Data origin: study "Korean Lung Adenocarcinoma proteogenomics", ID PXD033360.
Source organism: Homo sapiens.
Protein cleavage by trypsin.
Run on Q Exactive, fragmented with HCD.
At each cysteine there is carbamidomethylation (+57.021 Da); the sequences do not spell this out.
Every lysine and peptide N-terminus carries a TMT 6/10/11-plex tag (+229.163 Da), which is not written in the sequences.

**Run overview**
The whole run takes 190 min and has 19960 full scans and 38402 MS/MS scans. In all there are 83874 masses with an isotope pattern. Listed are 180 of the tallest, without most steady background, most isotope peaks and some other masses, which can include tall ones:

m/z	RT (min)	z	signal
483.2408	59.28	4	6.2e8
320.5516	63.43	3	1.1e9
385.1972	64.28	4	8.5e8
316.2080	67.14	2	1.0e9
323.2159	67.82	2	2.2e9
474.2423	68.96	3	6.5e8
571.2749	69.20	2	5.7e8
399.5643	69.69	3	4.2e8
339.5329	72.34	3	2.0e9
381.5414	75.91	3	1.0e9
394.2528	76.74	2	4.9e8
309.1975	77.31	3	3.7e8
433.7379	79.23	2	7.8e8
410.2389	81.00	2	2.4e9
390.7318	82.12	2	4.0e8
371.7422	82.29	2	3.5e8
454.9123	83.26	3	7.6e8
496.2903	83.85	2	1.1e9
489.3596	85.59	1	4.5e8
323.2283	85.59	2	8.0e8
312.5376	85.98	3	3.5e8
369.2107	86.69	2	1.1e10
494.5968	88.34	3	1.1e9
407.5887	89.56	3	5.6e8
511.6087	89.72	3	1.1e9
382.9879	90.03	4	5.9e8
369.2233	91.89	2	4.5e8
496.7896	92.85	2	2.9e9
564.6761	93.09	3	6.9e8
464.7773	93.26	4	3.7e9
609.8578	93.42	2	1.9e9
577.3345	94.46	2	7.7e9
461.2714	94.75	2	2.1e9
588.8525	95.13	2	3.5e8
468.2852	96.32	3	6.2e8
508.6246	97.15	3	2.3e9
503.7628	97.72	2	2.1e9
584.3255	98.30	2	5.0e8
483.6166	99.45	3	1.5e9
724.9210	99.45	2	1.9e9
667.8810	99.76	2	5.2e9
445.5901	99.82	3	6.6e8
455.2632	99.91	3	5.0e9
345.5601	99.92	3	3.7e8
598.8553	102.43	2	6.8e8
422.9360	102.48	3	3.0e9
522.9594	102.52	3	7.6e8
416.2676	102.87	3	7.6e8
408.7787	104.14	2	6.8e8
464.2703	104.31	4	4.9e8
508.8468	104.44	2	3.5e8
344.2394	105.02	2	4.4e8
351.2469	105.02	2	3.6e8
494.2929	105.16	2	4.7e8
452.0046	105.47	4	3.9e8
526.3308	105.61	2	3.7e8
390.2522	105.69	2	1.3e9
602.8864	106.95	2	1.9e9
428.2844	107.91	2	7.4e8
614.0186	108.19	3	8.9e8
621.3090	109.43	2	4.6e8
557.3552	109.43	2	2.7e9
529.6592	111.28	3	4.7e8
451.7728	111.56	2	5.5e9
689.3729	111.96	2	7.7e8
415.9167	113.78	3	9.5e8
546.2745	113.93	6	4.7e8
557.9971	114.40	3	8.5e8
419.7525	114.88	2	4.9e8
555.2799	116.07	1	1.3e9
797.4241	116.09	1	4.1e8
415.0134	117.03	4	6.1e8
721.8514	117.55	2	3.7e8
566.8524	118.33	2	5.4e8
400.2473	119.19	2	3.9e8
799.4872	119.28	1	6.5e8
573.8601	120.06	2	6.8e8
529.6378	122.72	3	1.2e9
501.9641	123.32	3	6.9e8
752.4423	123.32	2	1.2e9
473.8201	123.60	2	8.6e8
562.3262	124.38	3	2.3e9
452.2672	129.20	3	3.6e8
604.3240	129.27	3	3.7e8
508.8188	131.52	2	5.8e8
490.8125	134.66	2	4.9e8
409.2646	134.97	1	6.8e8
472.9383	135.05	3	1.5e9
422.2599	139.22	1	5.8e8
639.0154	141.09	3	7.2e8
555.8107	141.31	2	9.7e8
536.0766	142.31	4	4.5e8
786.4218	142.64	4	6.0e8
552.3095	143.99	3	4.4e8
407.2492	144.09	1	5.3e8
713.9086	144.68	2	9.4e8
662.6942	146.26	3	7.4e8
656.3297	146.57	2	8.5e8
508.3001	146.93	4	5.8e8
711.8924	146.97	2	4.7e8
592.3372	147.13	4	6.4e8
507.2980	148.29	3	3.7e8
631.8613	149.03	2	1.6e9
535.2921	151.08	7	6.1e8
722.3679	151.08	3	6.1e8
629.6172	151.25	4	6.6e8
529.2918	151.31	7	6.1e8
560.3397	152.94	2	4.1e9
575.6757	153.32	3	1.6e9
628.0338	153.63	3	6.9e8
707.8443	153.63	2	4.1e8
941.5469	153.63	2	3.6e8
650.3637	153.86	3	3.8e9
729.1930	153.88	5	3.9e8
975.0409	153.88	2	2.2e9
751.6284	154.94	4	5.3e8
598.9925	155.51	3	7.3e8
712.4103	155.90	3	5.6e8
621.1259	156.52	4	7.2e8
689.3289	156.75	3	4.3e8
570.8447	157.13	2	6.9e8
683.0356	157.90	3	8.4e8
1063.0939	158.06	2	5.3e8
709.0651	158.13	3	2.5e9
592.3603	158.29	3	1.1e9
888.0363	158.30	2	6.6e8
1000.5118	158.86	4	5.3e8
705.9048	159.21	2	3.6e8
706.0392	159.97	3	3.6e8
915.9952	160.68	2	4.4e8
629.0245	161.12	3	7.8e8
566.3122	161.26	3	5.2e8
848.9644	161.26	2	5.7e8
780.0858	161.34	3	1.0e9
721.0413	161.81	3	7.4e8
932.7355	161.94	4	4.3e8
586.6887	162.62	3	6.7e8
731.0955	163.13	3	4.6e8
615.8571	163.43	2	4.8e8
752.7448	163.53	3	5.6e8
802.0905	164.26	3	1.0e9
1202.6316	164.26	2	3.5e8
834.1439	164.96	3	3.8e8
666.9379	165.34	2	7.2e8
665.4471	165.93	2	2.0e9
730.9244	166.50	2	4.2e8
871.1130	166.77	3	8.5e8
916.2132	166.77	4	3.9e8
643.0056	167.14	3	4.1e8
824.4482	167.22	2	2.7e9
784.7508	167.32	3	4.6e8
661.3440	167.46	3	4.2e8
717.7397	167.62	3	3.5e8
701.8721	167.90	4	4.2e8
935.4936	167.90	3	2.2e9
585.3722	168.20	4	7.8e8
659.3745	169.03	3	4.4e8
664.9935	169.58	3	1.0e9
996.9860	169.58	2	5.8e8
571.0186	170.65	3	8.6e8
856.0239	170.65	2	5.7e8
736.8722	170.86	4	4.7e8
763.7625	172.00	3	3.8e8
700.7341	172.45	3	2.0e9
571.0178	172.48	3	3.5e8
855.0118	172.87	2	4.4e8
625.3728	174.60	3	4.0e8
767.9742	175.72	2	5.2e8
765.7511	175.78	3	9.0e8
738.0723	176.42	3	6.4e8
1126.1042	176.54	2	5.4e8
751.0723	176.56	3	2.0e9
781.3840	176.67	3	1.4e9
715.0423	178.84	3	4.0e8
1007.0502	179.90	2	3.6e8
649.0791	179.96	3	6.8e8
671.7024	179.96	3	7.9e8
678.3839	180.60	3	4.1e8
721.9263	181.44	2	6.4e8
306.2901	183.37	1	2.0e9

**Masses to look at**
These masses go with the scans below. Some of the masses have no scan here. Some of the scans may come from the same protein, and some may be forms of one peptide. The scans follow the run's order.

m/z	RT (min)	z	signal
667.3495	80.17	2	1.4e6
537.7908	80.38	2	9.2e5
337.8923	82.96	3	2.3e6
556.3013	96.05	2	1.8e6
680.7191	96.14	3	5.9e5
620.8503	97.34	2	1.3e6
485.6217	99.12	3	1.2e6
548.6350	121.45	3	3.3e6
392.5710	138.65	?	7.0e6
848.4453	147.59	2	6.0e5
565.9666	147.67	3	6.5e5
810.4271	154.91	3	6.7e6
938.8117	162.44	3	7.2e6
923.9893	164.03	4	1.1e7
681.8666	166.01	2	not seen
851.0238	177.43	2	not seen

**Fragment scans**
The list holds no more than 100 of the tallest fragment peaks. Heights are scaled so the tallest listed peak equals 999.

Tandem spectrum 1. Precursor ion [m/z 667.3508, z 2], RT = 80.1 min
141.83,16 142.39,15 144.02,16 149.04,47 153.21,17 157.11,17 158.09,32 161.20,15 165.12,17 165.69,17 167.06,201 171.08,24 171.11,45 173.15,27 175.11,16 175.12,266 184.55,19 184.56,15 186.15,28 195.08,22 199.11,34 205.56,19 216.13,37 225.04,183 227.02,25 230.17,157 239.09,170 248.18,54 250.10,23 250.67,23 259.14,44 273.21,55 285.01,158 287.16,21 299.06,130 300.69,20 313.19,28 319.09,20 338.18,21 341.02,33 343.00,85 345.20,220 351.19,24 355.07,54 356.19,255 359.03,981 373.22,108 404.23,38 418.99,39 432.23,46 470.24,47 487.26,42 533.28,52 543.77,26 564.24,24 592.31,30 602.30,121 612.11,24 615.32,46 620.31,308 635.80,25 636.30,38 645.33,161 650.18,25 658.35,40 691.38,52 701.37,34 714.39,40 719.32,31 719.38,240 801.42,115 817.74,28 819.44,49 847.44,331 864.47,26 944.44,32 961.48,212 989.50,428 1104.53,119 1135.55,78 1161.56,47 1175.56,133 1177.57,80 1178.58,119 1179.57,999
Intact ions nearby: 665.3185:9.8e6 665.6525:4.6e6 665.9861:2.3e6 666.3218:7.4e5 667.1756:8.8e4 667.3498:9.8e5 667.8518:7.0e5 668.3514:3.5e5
Ion assignments:
y1	175.12
y3	373.22
y4	487.26
y5	615.32
y6	714.39
y7	801.42
y9	989.50
b1	345.20
b2	432.23
b3	533.28
b4	620.31
b5	719.38
b6	847.44
b7	961.48
y1-H2O	157.11
y1-NH3	158.09
y2-NH3	259.14
y3-NH3	356.19
y4-NH3	470.24
b4-H2O	602.30
b5-H2O	701.37
a2	404.23
a5	691.38
a6	819.44
parent-H2O(2+)	658.35
intact tag	230.17
Top hit: DSTSVQNPTR
Certainty: secure, 99%

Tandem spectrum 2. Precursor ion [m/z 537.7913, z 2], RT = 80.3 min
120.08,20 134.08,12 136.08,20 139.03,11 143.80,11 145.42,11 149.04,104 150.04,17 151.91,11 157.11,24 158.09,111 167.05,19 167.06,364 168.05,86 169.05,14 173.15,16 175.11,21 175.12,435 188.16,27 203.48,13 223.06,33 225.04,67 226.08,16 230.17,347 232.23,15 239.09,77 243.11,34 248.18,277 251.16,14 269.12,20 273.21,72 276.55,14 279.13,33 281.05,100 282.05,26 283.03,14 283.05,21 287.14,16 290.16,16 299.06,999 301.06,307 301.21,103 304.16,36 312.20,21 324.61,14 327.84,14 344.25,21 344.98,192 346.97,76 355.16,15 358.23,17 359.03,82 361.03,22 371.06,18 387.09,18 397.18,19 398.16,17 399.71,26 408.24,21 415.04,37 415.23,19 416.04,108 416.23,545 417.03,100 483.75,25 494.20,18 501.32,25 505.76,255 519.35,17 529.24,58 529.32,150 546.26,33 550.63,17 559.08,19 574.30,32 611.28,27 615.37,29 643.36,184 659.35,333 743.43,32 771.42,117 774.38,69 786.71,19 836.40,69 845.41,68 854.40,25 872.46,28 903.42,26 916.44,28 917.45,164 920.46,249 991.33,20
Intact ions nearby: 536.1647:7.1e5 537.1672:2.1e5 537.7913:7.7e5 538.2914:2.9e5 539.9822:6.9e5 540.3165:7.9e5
Ion assignments:
y1	175.12
y2	304.16
y4	546.26
y5	659.35
y6	774.38
b1	301.21
b2	416.23
b3	529.32
b4	643.36
b5	771.42
y1-H2O	157.11
y1-NH3	158.09
y2-NH3	287.14
y4-NH3	529.24
a1	273.21
a3	501.32
a4	615.37
a5	743.43
intact tag	230.17
Top hit: ADINQER
Certainty: secure, 99%

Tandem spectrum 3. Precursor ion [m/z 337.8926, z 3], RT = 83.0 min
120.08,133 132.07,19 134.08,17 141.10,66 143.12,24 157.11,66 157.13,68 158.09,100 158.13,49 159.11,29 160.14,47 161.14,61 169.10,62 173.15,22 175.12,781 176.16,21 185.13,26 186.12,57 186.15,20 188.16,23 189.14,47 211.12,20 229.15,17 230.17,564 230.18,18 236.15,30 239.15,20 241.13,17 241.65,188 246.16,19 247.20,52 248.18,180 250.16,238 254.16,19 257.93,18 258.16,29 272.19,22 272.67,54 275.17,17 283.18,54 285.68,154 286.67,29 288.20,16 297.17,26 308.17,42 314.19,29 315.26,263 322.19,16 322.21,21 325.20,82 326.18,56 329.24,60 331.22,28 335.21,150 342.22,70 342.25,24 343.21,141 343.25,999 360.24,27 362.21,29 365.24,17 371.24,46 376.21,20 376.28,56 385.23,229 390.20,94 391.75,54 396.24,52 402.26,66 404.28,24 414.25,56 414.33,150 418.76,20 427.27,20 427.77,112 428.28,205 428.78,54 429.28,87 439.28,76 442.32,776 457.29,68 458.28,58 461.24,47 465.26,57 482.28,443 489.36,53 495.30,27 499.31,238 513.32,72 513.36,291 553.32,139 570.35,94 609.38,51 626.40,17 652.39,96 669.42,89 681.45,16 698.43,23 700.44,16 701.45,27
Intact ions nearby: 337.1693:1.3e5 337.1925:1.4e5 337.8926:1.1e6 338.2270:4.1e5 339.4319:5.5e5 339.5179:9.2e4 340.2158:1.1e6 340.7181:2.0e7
Ion assignments:
y1	175.12
y2	331.22
y3	402.26
y4	499.31
y4(2+)	250.16
y5	570.35
y5(2+)	285.68
y6	669.42
y6(2+)	335.21
b1	343.25
b2	442.32
b3	513.36
b5	681.45
y1-H2O	157.11
y1-NH3	158.09
y2-NH3	314.19
y3-NH3	385.23
y4-NH3	482.28
y4-NH3(2+)	241.65
y5-NH3	553.32
y6-NH3	652.39
a1	315.26
a2	414.33
int. AP-CO	141.10
int. AP	169.10
int. PAR	325.20
int. APAR	396.24
intact tag	230.17
Top hit: LVAPARR
Certainty: secure, 99%

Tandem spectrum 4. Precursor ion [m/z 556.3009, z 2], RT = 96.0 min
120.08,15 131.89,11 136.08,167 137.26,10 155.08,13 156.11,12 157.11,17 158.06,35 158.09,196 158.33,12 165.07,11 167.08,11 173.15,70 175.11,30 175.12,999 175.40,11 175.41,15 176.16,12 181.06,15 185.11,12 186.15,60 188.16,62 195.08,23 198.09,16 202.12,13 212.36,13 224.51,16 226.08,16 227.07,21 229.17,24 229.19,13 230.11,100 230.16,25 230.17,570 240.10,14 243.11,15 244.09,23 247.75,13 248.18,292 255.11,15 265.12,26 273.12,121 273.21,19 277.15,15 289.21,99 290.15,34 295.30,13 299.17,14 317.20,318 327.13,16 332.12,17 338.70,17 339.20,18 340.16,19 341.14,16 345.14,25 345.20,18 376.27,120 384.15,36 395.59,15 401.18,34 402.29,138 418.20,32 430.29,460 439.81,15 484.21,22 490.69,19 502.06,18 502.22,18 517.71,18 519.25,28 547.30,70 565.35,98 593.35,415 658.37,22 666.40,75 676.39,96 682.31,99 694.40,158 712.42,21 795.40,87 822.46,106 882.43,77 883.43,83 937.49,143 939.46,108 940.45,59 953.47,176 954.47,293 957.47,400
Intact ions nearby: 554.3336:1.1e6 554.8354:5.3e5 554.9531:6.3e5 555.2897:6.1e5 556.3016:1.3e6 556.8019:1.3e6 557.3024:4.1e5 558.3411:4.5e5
Ion assignments:
y1	175.12
y2	290.15
y3	418.20
y4	519.25
y5	682.31
y6	795.40
b1	317.20
b2	430.29
b3	593.35
b4	694.40
b5	822.46
b6	937.49
y1-H2O	157.11
y1-NH3	158.09
y2-NH3	273.12
y3-NH3	401.18
y4-NH3	502.22
b4-H2O	676.39
a1	289.21
a2	402.29
a3	565.35
a4	666.40
parent-H2O(2+)	547.30
int. TQ-CO	202.12
int. TQ	230.11
int. QD	244.09
int. YT	265.12
int. LY	277.15
int. TQD-H2O	327.13
int. TQD	345.14
imm Y	136.08
intact tag	230.17
Top hit: SLYTQDR
Certainty: secure, 99%

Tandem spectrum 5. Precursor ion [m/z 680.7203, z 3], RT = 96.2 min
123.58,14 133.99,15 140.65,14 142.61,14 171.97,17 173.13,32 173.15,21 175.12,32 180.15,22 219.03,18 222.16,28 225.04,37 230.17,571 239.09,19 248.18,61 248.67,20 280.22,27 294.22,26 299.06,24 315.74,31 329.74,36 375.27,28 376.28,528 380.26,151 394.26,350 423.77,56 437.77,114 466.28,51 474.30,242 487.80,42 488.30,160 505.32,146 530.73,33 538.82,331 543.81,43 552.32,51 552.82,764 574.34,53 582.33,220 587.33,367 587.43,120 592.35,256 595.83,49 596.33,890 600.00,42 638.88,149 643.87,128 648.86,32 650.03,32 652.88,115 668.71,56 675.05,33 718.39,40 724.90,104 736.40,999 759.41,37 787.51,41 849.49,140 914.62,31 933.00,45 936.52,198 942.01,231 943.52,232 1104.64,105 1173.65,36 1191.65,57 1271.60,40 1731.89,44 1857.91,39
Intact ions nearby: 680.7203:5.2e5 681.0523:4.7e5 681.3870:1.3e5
Ion assignments:
y1	376.28
y2	505.32
y3	592.35
y5	736.40
y6	849.49
y7	936.52
b1	587.43
b1(2+)	294.22
b2(2+)	329.74
b3	787.51
b3(2+)	394.26
b4(2+)	437.77
b5(2+)	488.30
b6	1104.64
b6(2+)	552.82
b7	1191.65
b7(2+)	596.33
b8(2+)	652.88
b10(2+)	724.90
y3-H2O	574.34
y5-H2O	718.39
b6-H2O(2+)	543.81
b7-H2O	1173.65
b7-H2O(2+)	587.33
b8-H2O(2+)	643.87
b11-H2O(2+)	759.41
intact tag	230.17
Top hit: KAESTESIGSSEK
Certainty: secure, 99%

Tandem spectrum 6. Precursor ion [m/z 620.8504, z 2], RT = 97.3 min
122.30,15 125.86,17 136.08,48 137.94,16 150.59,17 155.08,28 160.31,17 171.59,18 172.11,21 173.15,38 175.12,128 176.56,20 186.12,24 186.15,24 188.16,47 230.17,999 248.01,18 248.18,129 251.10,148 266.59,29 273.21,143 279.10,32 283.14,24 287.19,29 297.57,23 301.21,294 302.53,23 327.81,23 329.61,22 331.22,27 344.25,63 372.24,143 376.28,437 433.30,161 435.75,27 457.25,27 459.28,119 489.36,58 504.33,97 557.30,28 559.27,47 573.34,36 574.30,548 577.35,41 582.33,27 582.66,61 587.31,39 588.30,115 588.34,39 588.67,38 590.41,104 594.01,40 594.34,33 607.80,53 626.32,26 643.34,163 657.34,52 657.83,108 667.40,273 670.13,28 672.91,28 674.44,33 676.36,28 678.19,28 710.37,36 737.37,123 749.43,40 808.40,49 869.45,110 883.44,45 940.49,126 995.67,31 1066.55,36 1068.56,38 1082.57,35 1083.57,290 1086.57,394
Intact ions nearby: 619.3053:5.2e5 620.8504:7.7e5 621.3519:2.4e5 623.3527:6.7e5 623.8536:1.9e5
Ion assignments:
y1	376.28
y2	433.30
y3	504.33
y4	667.40
y6	869.45
y7	940.49
b1	301.21
b2	372.24
b3	459.28
b4	574.30
b5	737.37
b6	808.40
a1	273.21
a2	344.25
imm Y	136.08
intact tag	230.17
Top hit: AASDYAGK
Certainty: secure, 99%

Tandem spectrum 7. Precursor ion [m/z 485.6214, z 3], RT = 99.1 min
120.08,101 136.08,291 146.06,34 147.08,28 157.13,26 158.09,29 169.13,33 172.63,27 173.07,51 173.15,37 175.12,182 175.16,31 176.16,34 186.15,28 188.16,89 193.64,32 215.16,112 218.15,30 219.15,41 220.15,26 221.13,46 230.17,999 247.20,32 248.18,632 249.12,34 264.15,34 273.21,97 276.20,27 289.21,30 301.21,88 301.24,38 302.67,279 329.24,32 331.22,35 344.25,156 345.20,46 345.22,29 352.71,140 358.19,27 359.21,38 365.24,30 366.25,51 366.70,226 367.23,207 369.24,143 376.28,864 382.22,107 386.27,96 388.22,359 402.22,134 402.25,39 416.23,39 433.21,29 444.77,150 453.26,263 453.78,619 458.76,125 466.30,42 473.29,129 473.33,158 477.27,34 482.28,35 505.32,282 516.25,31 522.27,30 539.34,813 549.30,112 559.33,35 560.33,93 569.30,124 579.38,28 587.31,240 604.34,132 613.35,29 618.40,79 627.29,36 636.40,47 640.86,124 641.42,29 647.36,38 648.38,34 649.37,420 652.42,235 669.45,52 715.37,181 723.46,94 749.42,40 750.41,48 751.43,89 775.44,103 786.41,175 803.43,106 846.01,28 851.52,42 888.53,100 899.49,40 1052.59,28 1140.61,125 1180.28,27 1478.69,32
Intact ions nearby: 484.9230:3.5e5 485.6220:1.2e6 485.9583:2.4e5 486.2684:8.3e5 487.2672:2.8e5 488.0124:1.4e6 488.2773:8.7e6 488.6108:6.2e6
Ion assignments:
y1	376.28
y2	539.34
y3	652.42
y4	723.46
y5	851.52
b1	386.27
b1(2+)	193.64
b2	604.34
b2(2+)	302.67
b3(2+)	366.70
b4(2+)	402.22
b5(2+)	458.76
b2-NH3	587.31
b3-NH3	715.37
b3-NH3(2+)	358.19
b4-NH3	786.41
b5-NH3	899.49
imm Y	136.08
intact tag	230.17
Top hit: RW[Dioxidation]QAIYK
Certainty: probable, 90%

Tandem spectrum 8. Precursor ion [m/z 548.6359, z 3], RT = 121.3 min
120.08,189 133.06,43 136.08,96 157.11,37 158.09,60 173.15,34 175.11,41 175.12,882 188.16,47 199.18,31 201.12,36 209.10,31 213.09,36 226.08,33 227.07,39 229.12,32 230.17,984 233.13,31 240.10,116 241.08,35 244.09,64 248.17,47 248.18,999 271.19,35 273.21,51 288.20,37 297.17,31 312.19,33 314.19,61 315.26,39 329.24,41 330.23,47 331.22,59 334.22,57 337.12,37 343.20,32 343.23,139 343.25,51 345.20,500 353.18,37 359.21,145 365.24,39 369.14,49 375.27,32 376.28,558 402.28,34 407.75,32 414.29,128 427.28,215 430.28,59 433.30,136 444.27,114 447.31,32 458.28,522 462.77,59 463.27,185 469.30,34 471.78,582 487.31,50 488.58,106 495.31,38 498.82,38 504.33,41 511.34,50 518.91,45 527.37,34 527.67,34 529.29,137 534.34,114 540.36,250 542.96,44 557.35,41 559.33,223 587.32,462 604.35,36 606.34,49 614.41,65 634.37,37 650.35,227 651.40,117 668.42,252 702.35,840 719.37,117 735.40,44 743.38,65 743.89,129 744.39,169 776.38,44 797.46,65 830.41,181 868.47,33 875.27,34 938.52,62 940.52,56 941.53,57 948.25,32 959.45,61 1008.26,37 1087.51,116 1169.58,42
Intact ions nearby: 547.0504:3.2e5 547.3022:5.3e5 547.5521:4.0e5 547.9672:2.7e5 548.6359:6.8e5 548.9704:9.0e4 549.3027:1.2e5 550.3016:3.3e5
Ion assignments:
y1	175.12
y2	331.22
y5(2+)	343.23
y6(2+)	407.75
y7(2+)	471.78
y8(2+)	529.29
y10(2+)	650.35
b1	345.20
b2	458.28
b3	587.32
b4	702.35
b5	830.41
b6	959.45
b7	1087.51
b10(2+)	735.40
y1-H2O	157.11
y1-NH3	158.09
y2-NH3	314.19
y3-NH3	427.28
y4-NH3	540.36
y5-NH3	668.42
y6-NH3	797.46
y7-H2O(2+)	462.77
y7-NH3(2+)	463.27
y9-NH3	1169.58
a2	430.28
a3	559.33
parent-NH3(3+)	542.96
int. DQ	244.09
int. QLLR	511.34
intact tag	230.17
Top hit: DLEDQEQLLRR
Certainty: secure, 99%

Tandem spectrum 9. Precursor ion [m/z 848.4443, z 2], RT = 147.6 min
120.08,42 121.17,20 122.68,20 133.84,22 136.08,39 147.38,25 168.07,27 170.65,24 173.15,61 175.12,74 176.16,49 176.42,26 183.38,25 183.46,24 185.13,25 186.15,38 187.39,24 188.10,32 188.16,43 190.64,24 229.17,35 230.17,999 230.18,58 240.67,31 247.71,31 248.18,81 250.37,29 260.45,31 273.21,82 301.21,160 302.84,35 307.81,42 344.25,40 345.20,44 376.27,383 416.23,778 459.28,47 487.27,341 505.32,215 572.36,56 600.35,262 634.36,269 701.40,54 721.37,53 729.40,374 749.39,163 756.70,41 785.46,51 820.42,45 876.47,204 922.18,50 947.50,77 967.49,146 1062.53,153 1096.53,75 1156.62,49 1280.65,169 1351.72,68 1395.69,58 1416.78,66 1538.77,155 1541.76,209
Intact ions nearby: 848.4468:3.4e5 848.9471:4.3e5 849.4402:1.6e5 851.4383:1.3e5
Ion assignments:
y1	376.27
y2	505.32
y3	634.36
y4	749.39
y5	820.42
y6	967.49
y7	1096.53
y9	1280.65
y10	1395.69
b1	301.21
b2	416.23
b3	487.27
b4	600.35
b5	729.40
b6	876.47
b7	947.50
b8	1062.53
a1	273.21
a3	459.28
a4	572.36
a5	701.40
int. AL	185.13
imm F	120.08
intact tag	230.17
Top hit: ADALEFADEEK
Certainty: secure, 99%

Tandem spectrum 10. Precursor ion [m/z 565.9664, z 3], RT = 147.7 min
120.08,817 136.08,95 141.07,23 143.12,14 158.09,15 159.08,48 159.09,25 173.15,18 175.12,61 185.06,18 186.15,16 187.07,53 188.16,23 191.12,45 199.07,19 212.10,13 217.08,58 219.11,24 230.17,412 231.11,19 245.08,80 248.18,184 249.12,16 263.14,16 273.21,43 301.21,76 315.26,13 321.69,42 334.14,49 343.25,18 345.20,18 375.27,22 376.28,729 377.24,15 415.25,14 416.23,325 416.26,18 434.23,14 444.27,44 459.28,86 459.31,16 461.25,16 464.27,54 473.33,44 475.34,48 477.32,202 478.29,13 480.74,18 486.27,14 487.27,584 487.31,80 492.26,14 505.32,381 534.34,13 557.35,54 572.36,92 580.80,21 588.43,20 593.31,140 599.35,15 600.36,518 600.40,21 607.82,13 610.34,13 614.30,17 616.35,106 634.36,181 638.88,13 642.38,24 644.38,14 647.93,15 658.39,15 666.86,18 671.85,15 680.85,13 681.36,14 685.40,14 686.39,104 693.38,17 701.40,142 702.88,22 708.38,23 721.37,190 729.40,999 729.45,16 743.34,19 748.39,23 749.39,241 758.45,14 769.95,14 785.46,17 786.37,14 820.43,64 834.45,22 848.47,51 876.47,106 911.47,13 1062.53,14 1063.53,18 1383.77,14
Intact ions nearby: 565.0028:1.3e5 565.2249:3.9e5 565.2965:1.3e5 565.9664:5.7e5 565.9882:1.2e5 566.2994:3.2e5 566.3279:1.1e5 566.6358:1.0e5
Same neutral mass as scan 9, at another charge and at about the same time. The peaks in common include that scan's b5, b6, b8, y1, y2, y3, y4 and y5.
Ion assignments:
y1	376.28
y2	505.32
y3	634.36
y4	749.39
y5	820.43
b1	301.21
b2	416.23
b3	487.27
b4	600.36
b5	729.40
b6	876.47
b8	1062.53
y2-H2O	487.31
y3-H2O	616.35
a1	273.21
a3	459.28
a4	572.36
a5	701.40
a6	848.47
int. DA-CO	159.08
int. DA	187.07
int. FA-CO	191.12
int. DE-CO	217.08
int. FA	219.11
int. DE	245.08
int. FAD	334.14
imm F	120.08
intact tag	230.17
b8 isotope	1063.53
Top hit: ADALEFADEEK
Certainty: secure, 99%

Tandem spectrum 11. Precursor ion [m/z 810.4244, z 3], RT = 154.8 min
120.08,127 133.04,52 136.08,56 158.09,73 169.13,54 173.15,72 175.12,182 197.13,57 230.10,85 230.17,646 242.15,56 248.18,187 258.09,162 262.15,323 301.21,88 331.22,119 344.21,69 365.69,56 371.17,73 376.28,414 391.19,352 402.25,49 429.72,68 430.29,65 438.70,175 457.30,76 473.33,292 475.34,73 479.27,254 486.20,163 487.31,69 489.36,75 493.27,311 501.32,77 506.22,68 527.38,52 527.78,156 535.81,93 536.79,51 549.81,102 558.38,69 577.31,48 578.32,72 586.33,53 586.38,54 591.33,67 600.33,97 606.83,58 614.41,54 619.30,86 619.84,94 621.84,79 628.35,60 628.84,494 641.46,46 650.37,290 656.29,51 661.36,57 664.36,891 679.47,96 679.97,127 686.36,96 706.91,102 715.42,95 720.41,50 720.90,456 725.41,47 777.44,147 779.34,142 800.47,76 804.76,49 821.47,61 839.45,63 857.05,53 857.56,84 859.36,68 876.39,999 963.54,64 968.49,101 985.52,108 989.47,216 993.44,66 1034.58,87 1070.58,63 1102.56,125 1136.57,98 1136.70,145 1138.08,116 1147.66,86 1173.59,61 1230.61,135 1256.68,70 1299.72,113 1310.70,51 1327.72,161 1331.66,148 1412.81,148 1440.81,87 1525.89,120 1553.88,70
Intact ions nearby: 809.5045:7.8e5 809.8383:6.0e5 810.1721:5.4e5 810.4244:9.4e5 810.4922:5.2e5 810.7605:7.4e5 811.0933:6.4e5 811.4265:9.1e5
Ion assignments:
y1	175.12
y2	262.15
y3	391.19
y4	506.22
y5	619.30
y6	779.34
y7	876.39
y7(2+)	438.70
y8	989.47
y9	1102.56
y10	1173.59
y11	1230.61
y12	1331.66
b1	344.21
b2	457.30
b6	985.52
b6(2+)	493.27
b7(2+)	549.81
b8(2+)	600.33
b9	1256.68
b9(2+)	628.84
b10	1327.72
b10(2+)	664.36
b11	1440.81
b11(2+)	720.90
b12	1553.88
b12(2+)	777.44
y1-NH3	158.09
y7-NH3	859.36
b4-NH3	725.41
b5-NH3	839.45
b6-NH3	968.49
b8-H2O(2+)	591.33
b9-H2O(2+)	619.84
b10-NH3	1310.70
a10	1299.72
a11	1412.81
a12	1525.89
parent-NH3(3+)	804.76
int. PC-CO	230.10
int. GAL	242.15
int. PC	258.09
int. LPC	371.17
int. PCLD	486.20
imm C(cam)	133.04
intact tag	230.17
Top hit: NIRENEITGALLPCLDESR
Certainty: secure, 99%
Apparently also in the isolation window: ATVLGEYALPK (2+), giving y1 376.28, b2 402.25, y2 473.33, b3 501.32, b4 614.41, b6 800.47, b7 963.54, b8 1034.58, b9 1147.66

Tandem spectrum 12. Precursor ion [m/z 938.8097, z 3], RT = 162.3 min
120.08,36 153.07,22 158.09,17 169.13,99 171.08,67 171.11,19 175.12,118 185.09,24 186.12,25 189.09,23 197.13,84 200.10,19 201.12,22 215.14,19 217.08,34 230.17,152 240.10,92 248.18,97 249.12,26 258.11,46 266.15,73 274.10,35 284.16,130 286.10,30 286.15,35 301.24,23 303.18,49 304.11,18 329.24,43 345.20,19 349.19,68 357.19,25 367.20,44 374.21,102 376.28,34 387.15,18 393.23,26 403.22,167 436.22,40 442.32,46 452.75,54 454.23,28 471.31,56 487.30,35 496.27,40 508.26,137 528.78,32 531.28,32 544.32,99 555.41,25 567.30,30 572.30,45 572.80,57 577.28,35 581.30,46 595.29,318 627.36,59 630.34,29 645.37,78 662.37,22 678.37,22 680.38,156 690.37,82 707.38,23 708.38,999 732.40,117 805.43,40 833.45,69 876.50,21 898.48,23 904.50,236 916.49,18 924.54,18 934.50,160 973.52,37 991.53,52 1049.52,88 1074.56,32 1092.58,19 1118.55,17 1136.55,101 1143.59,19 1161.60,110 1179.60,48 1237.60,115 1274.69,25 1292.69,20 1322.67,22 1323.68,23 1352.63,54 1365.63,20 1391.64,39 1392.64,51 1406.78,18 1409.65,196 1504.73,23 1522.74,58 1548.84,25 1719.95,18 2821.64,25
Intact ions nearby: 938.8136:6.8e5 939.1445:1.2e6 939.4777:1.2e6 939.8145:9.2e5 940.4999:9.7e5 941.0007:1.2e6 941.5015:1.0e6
Ion assignments:
y1	175.12
y2	303.18
y3	374.21
y4	487.30
y5	544.32
y6	645.37
y7	732.40
y8	833.45
y9	934.50
y10	1049.52
y11	1136.55
y12	1237.60
y13	1352.63
y14	1409.65
y15	1522.74
b1	393.23
b2	508.26
b3	595.29
b4	708.38
b5	805.43
b6	904.50
b7	991.53
b8	1092.58
b9	1179.60
b10	1292.69
y1-NH3	158.09
y2-NH3	286.15
y3-NH3	357.19
y9-H2O	916.49
y11-H2O	1118.55
y14-H2O	1391.64
y15-H2O	1504.73
b3-H2O	577.28
b4-H2O	690.37
b7-H2O	973.52
b8-H2O	1074.56
b9-H2O	1161.60
b10-H2O	1274.69
a3	567.30
a4	680.38
a6	876.50
int. PV-CO	169.13
int. ST-H2O	171.08
int. LG	171.11
int. ST	189.09
int. PV	197.13
int. AQ	200.10
int. SI	201.12
int. DT	217.08
int. PVS-H2O	266.15
int. GDT	274.10
int. PVS	284.16
int. DTS-H2O	286.10
int. DTS	304.11
intact tag	230.17
y14-H2O isotope	1392.64
Top hit: YDSIPVSTSLLGDTSDTTSTGLAQR
Certainty: secure, 99%

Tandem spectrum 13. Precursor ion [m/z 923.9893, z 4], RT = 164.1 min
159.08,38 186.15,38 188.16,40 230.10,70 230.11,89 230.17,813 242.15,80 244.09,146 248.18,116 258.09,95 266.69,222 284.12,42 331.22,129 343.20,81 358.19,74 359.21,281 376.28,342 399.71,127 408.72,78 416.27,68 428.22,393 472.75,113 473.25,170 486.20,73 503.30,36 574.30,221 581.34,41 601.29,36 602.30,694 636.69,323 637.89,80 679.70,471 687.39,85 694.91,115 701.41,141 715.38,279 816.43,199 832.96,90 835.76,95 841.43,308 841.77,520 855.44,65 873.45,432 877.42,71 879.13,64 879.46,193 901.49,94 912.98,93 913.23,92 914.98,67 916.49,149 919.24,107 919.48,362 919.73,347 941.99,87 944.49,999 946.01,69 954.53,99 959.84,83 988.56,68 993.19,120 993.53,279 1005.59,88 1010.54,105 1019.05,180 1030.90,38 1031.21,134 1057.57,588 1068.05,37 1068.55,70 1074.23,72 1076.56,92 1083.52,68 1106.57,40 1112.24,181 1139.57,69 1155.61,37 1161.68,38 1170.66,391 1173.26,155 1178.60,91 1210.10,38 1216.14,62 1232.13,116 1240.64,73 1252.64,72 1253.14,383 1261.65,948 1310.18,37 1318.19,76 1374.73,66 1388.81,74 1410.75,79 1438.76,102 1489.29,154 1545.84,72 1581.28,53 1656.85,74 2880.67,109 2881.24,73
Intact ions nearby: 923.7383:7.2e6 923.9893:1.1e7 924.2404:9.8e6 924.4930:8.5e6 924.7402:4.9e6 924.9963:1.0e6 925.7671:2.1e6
Ion assignments:
y1	376.28
y2(2+)	266.69
y5(2+)	416.27
y7	1005.59
y7(2+)	503.30
y9	1161.68
y9(2+)	581.34
y10(2+)	637.89
y11	1388.81
y11(2+)	694.91
y13(2+)	832.96
y15(2+)	954.53
y15(3+)	636.69
y16(2+)	1019.05
y16(3+)	679.70
y17(2+)	1076.56
y20(2+)	1261.65
y20(3+)	841.43
y21(2+)	1318.19
y21(3+)	879.13
y22(2+)	1374.73
y24(2+)	1438.76
y25(2+)	1489.29
y25(3+)	993.19
b1	359.21
b2	473.25
b3	602.30
b4	715.38
b5	816.43
b6	873.45
b7	944.49
b8	1057.57
b9	1170.66
y4-NH3	701.41
y7-NH3	988.56
y15-NH3(2+)	946.01
y16-NH3(2+)	1010.54
y17-NH3(2+)	1068.05
y20-H2O(2+)	1252.64
y20-NH3(2+)	1253.14
b6-H2O	855.44
a3	574.30
a4	687.39
a7	916.49
parent-H2O(4+)	919.24
parent-NH3(4+)	919.48
int. TG	159.08
int. PC-CO	230.10
int. TGA	230.11
int. GAL	242.15
int. NE	244.09
int. PC	258.09
int. ITGA	343.20
int. PCLD	486.20
intact tag	230.17
y20(3+) isotope	841.77
y21(3+) isotope	879.46
parent-NH3(4+) isotope	919.73
y25(3+) isotope	993.53
y17-NH3(2+) isotope	1068.55
Top hit: ENEITGALLPCLDESRFENLGVSSLGERK with an M+1 precursor
Certainty: secure, 99%

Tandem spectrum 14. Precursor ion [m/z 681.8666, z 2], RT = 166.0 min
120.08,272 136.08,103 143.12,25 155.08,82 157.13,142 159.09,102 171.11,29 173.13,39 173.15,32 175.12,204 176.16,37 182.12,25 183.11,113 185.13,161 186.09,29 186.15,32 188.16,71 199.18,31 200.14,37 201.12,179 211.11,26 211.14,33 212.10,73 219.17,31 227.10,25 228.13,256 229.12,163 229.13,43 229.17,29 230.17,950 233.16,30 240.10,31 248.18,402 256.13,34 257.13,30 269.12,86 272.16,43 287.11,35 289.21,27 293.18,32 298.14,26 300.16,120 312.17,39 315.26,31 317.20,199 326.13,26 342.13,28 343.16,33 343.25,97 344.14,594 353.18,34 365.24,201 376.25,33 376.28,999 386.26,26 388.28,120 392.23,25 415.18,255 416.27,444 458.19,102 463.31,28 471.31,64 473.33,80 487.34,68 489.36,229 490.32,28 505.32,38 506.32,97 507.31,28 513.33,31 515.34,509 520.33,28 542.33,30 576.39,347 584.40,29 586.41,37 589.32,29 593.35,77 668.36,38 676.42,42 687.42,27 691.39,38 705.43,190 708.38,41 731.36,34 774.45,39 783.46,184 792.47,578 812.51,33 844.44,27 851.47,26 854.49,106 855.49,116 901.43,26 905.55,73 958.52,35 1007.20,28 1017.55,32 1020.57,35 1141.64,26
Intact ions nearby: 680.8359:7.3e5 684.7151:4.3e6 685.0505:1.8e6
Ion assignments: none made
Top hit: not identified

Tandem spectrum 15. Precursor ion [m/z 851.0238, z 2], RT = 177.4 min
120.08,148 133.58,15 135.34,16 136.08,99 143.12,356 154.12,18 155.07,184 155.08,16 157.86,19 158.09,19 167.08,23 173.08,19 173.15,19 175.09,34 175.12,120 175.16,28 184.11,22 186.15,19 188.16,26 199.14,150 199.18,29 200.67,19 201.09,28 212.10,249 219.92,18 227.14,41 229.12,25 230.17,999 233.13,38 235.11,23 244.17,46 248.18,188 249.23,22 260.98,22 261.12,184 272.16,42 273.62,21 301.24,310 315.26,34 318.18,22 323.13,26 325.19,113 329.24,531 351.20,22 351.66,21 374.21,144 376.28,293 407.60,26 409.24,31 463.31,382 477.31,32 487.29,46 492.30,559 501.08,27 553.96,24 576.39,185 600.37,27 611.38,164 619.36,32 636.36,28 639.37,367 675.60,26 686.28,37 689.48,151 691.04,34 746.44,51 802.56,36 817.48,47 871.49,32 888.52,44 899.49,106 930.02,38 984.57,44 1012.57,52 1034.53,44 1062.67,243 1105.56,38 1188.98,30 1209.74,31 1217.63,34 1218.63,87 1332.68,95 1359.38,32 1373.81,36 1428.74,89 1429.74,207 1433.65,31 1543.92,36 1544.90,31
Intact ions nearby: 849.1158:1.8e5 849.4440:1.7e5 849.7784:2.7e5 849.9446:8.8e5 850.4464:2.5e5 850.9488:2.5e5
Ion assignments:
y1	376.28
y2	463.31
y3	576.39
y4	689.48
y5	802.56
y7	1062.67
y8	1209.74
b1	329.24
b2	492.30
b3	639.37
b5	899.49
b6	1012.57
a1	301.24
a3	611.38
a5	871.49
a6	984.57
int. PY-CO	233.13
int. PY	261.12
int. PYL	374.21
int. PYLL	487.29
int. PYLLI	600.37
imm F	120.08
imm Y	136.08
intact tag	230.17
Top hit: VYFPYLLISK
Certainty: secure, 99%

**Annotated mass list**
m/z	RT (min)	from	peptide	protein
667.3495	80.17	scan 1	DSTSVQNPTR	SAMHD1
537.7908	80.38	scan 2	ADINQER	PPT1
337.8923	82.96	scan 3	LVAPARR	POLD1
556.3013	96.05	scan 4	SLYTQDR	PPT1
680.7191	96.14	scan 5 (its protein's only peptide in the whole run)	KAESTESIGSSEK	UPF3B (rests on one peptide)
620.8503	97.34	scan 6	AASDYAGK	POLD1
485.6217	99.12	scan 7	RW[Dioxidation]QAIYK	CAPNS1
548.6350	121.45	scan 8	DLEDQEQLLRR	POLD1
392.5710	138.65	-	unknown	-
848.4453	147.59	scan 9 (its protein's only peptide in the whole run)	ADALEFADEEK	NOL9 (rests on one peptide)
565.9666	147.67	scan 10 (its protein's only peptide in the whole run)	ADALEFADEEK	NOL9 (rests on one peptide)
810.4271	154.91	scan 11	NIRENEITGALLPCLDESR	SAMHD1
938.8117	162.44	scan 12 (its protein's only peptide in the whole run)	YDSIPVSTSLLGDTSDTTSTGLAQR	PSMG4 (rests on one peptide)
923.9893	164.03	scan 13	ENEITGALLPCLDESRFENLGVSSLGERK with an M+1 precursor	SAMHD1
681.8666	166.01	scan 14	unknown	-
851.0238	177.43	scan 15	VYFPYLLISK	POLD1

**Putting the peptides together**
- Scans 1, 11 and 13: 3 peptides of Deoxynucleoside triphosphate triphosphohydrolase SAMHD1 (SAMHD1, Q9Y3Z3). These scans cover residues 67-98 and 600-609 of its 626 residues.
- Scans 2 and 4: 2 peptides of Palmitoyl-protein thioesterase 1 (PPT1, P50897). These scans cover residues 203-209 and 262-268 of its 306 residues.
- Scans 3, 6, 8 and 15: 4 peptides of DNA polymerase delta catalytic subunit (POLD1, P28340). These scans cover residues 219-225, 797-806, 890-897 and 1088-1098 of its 1107 residues.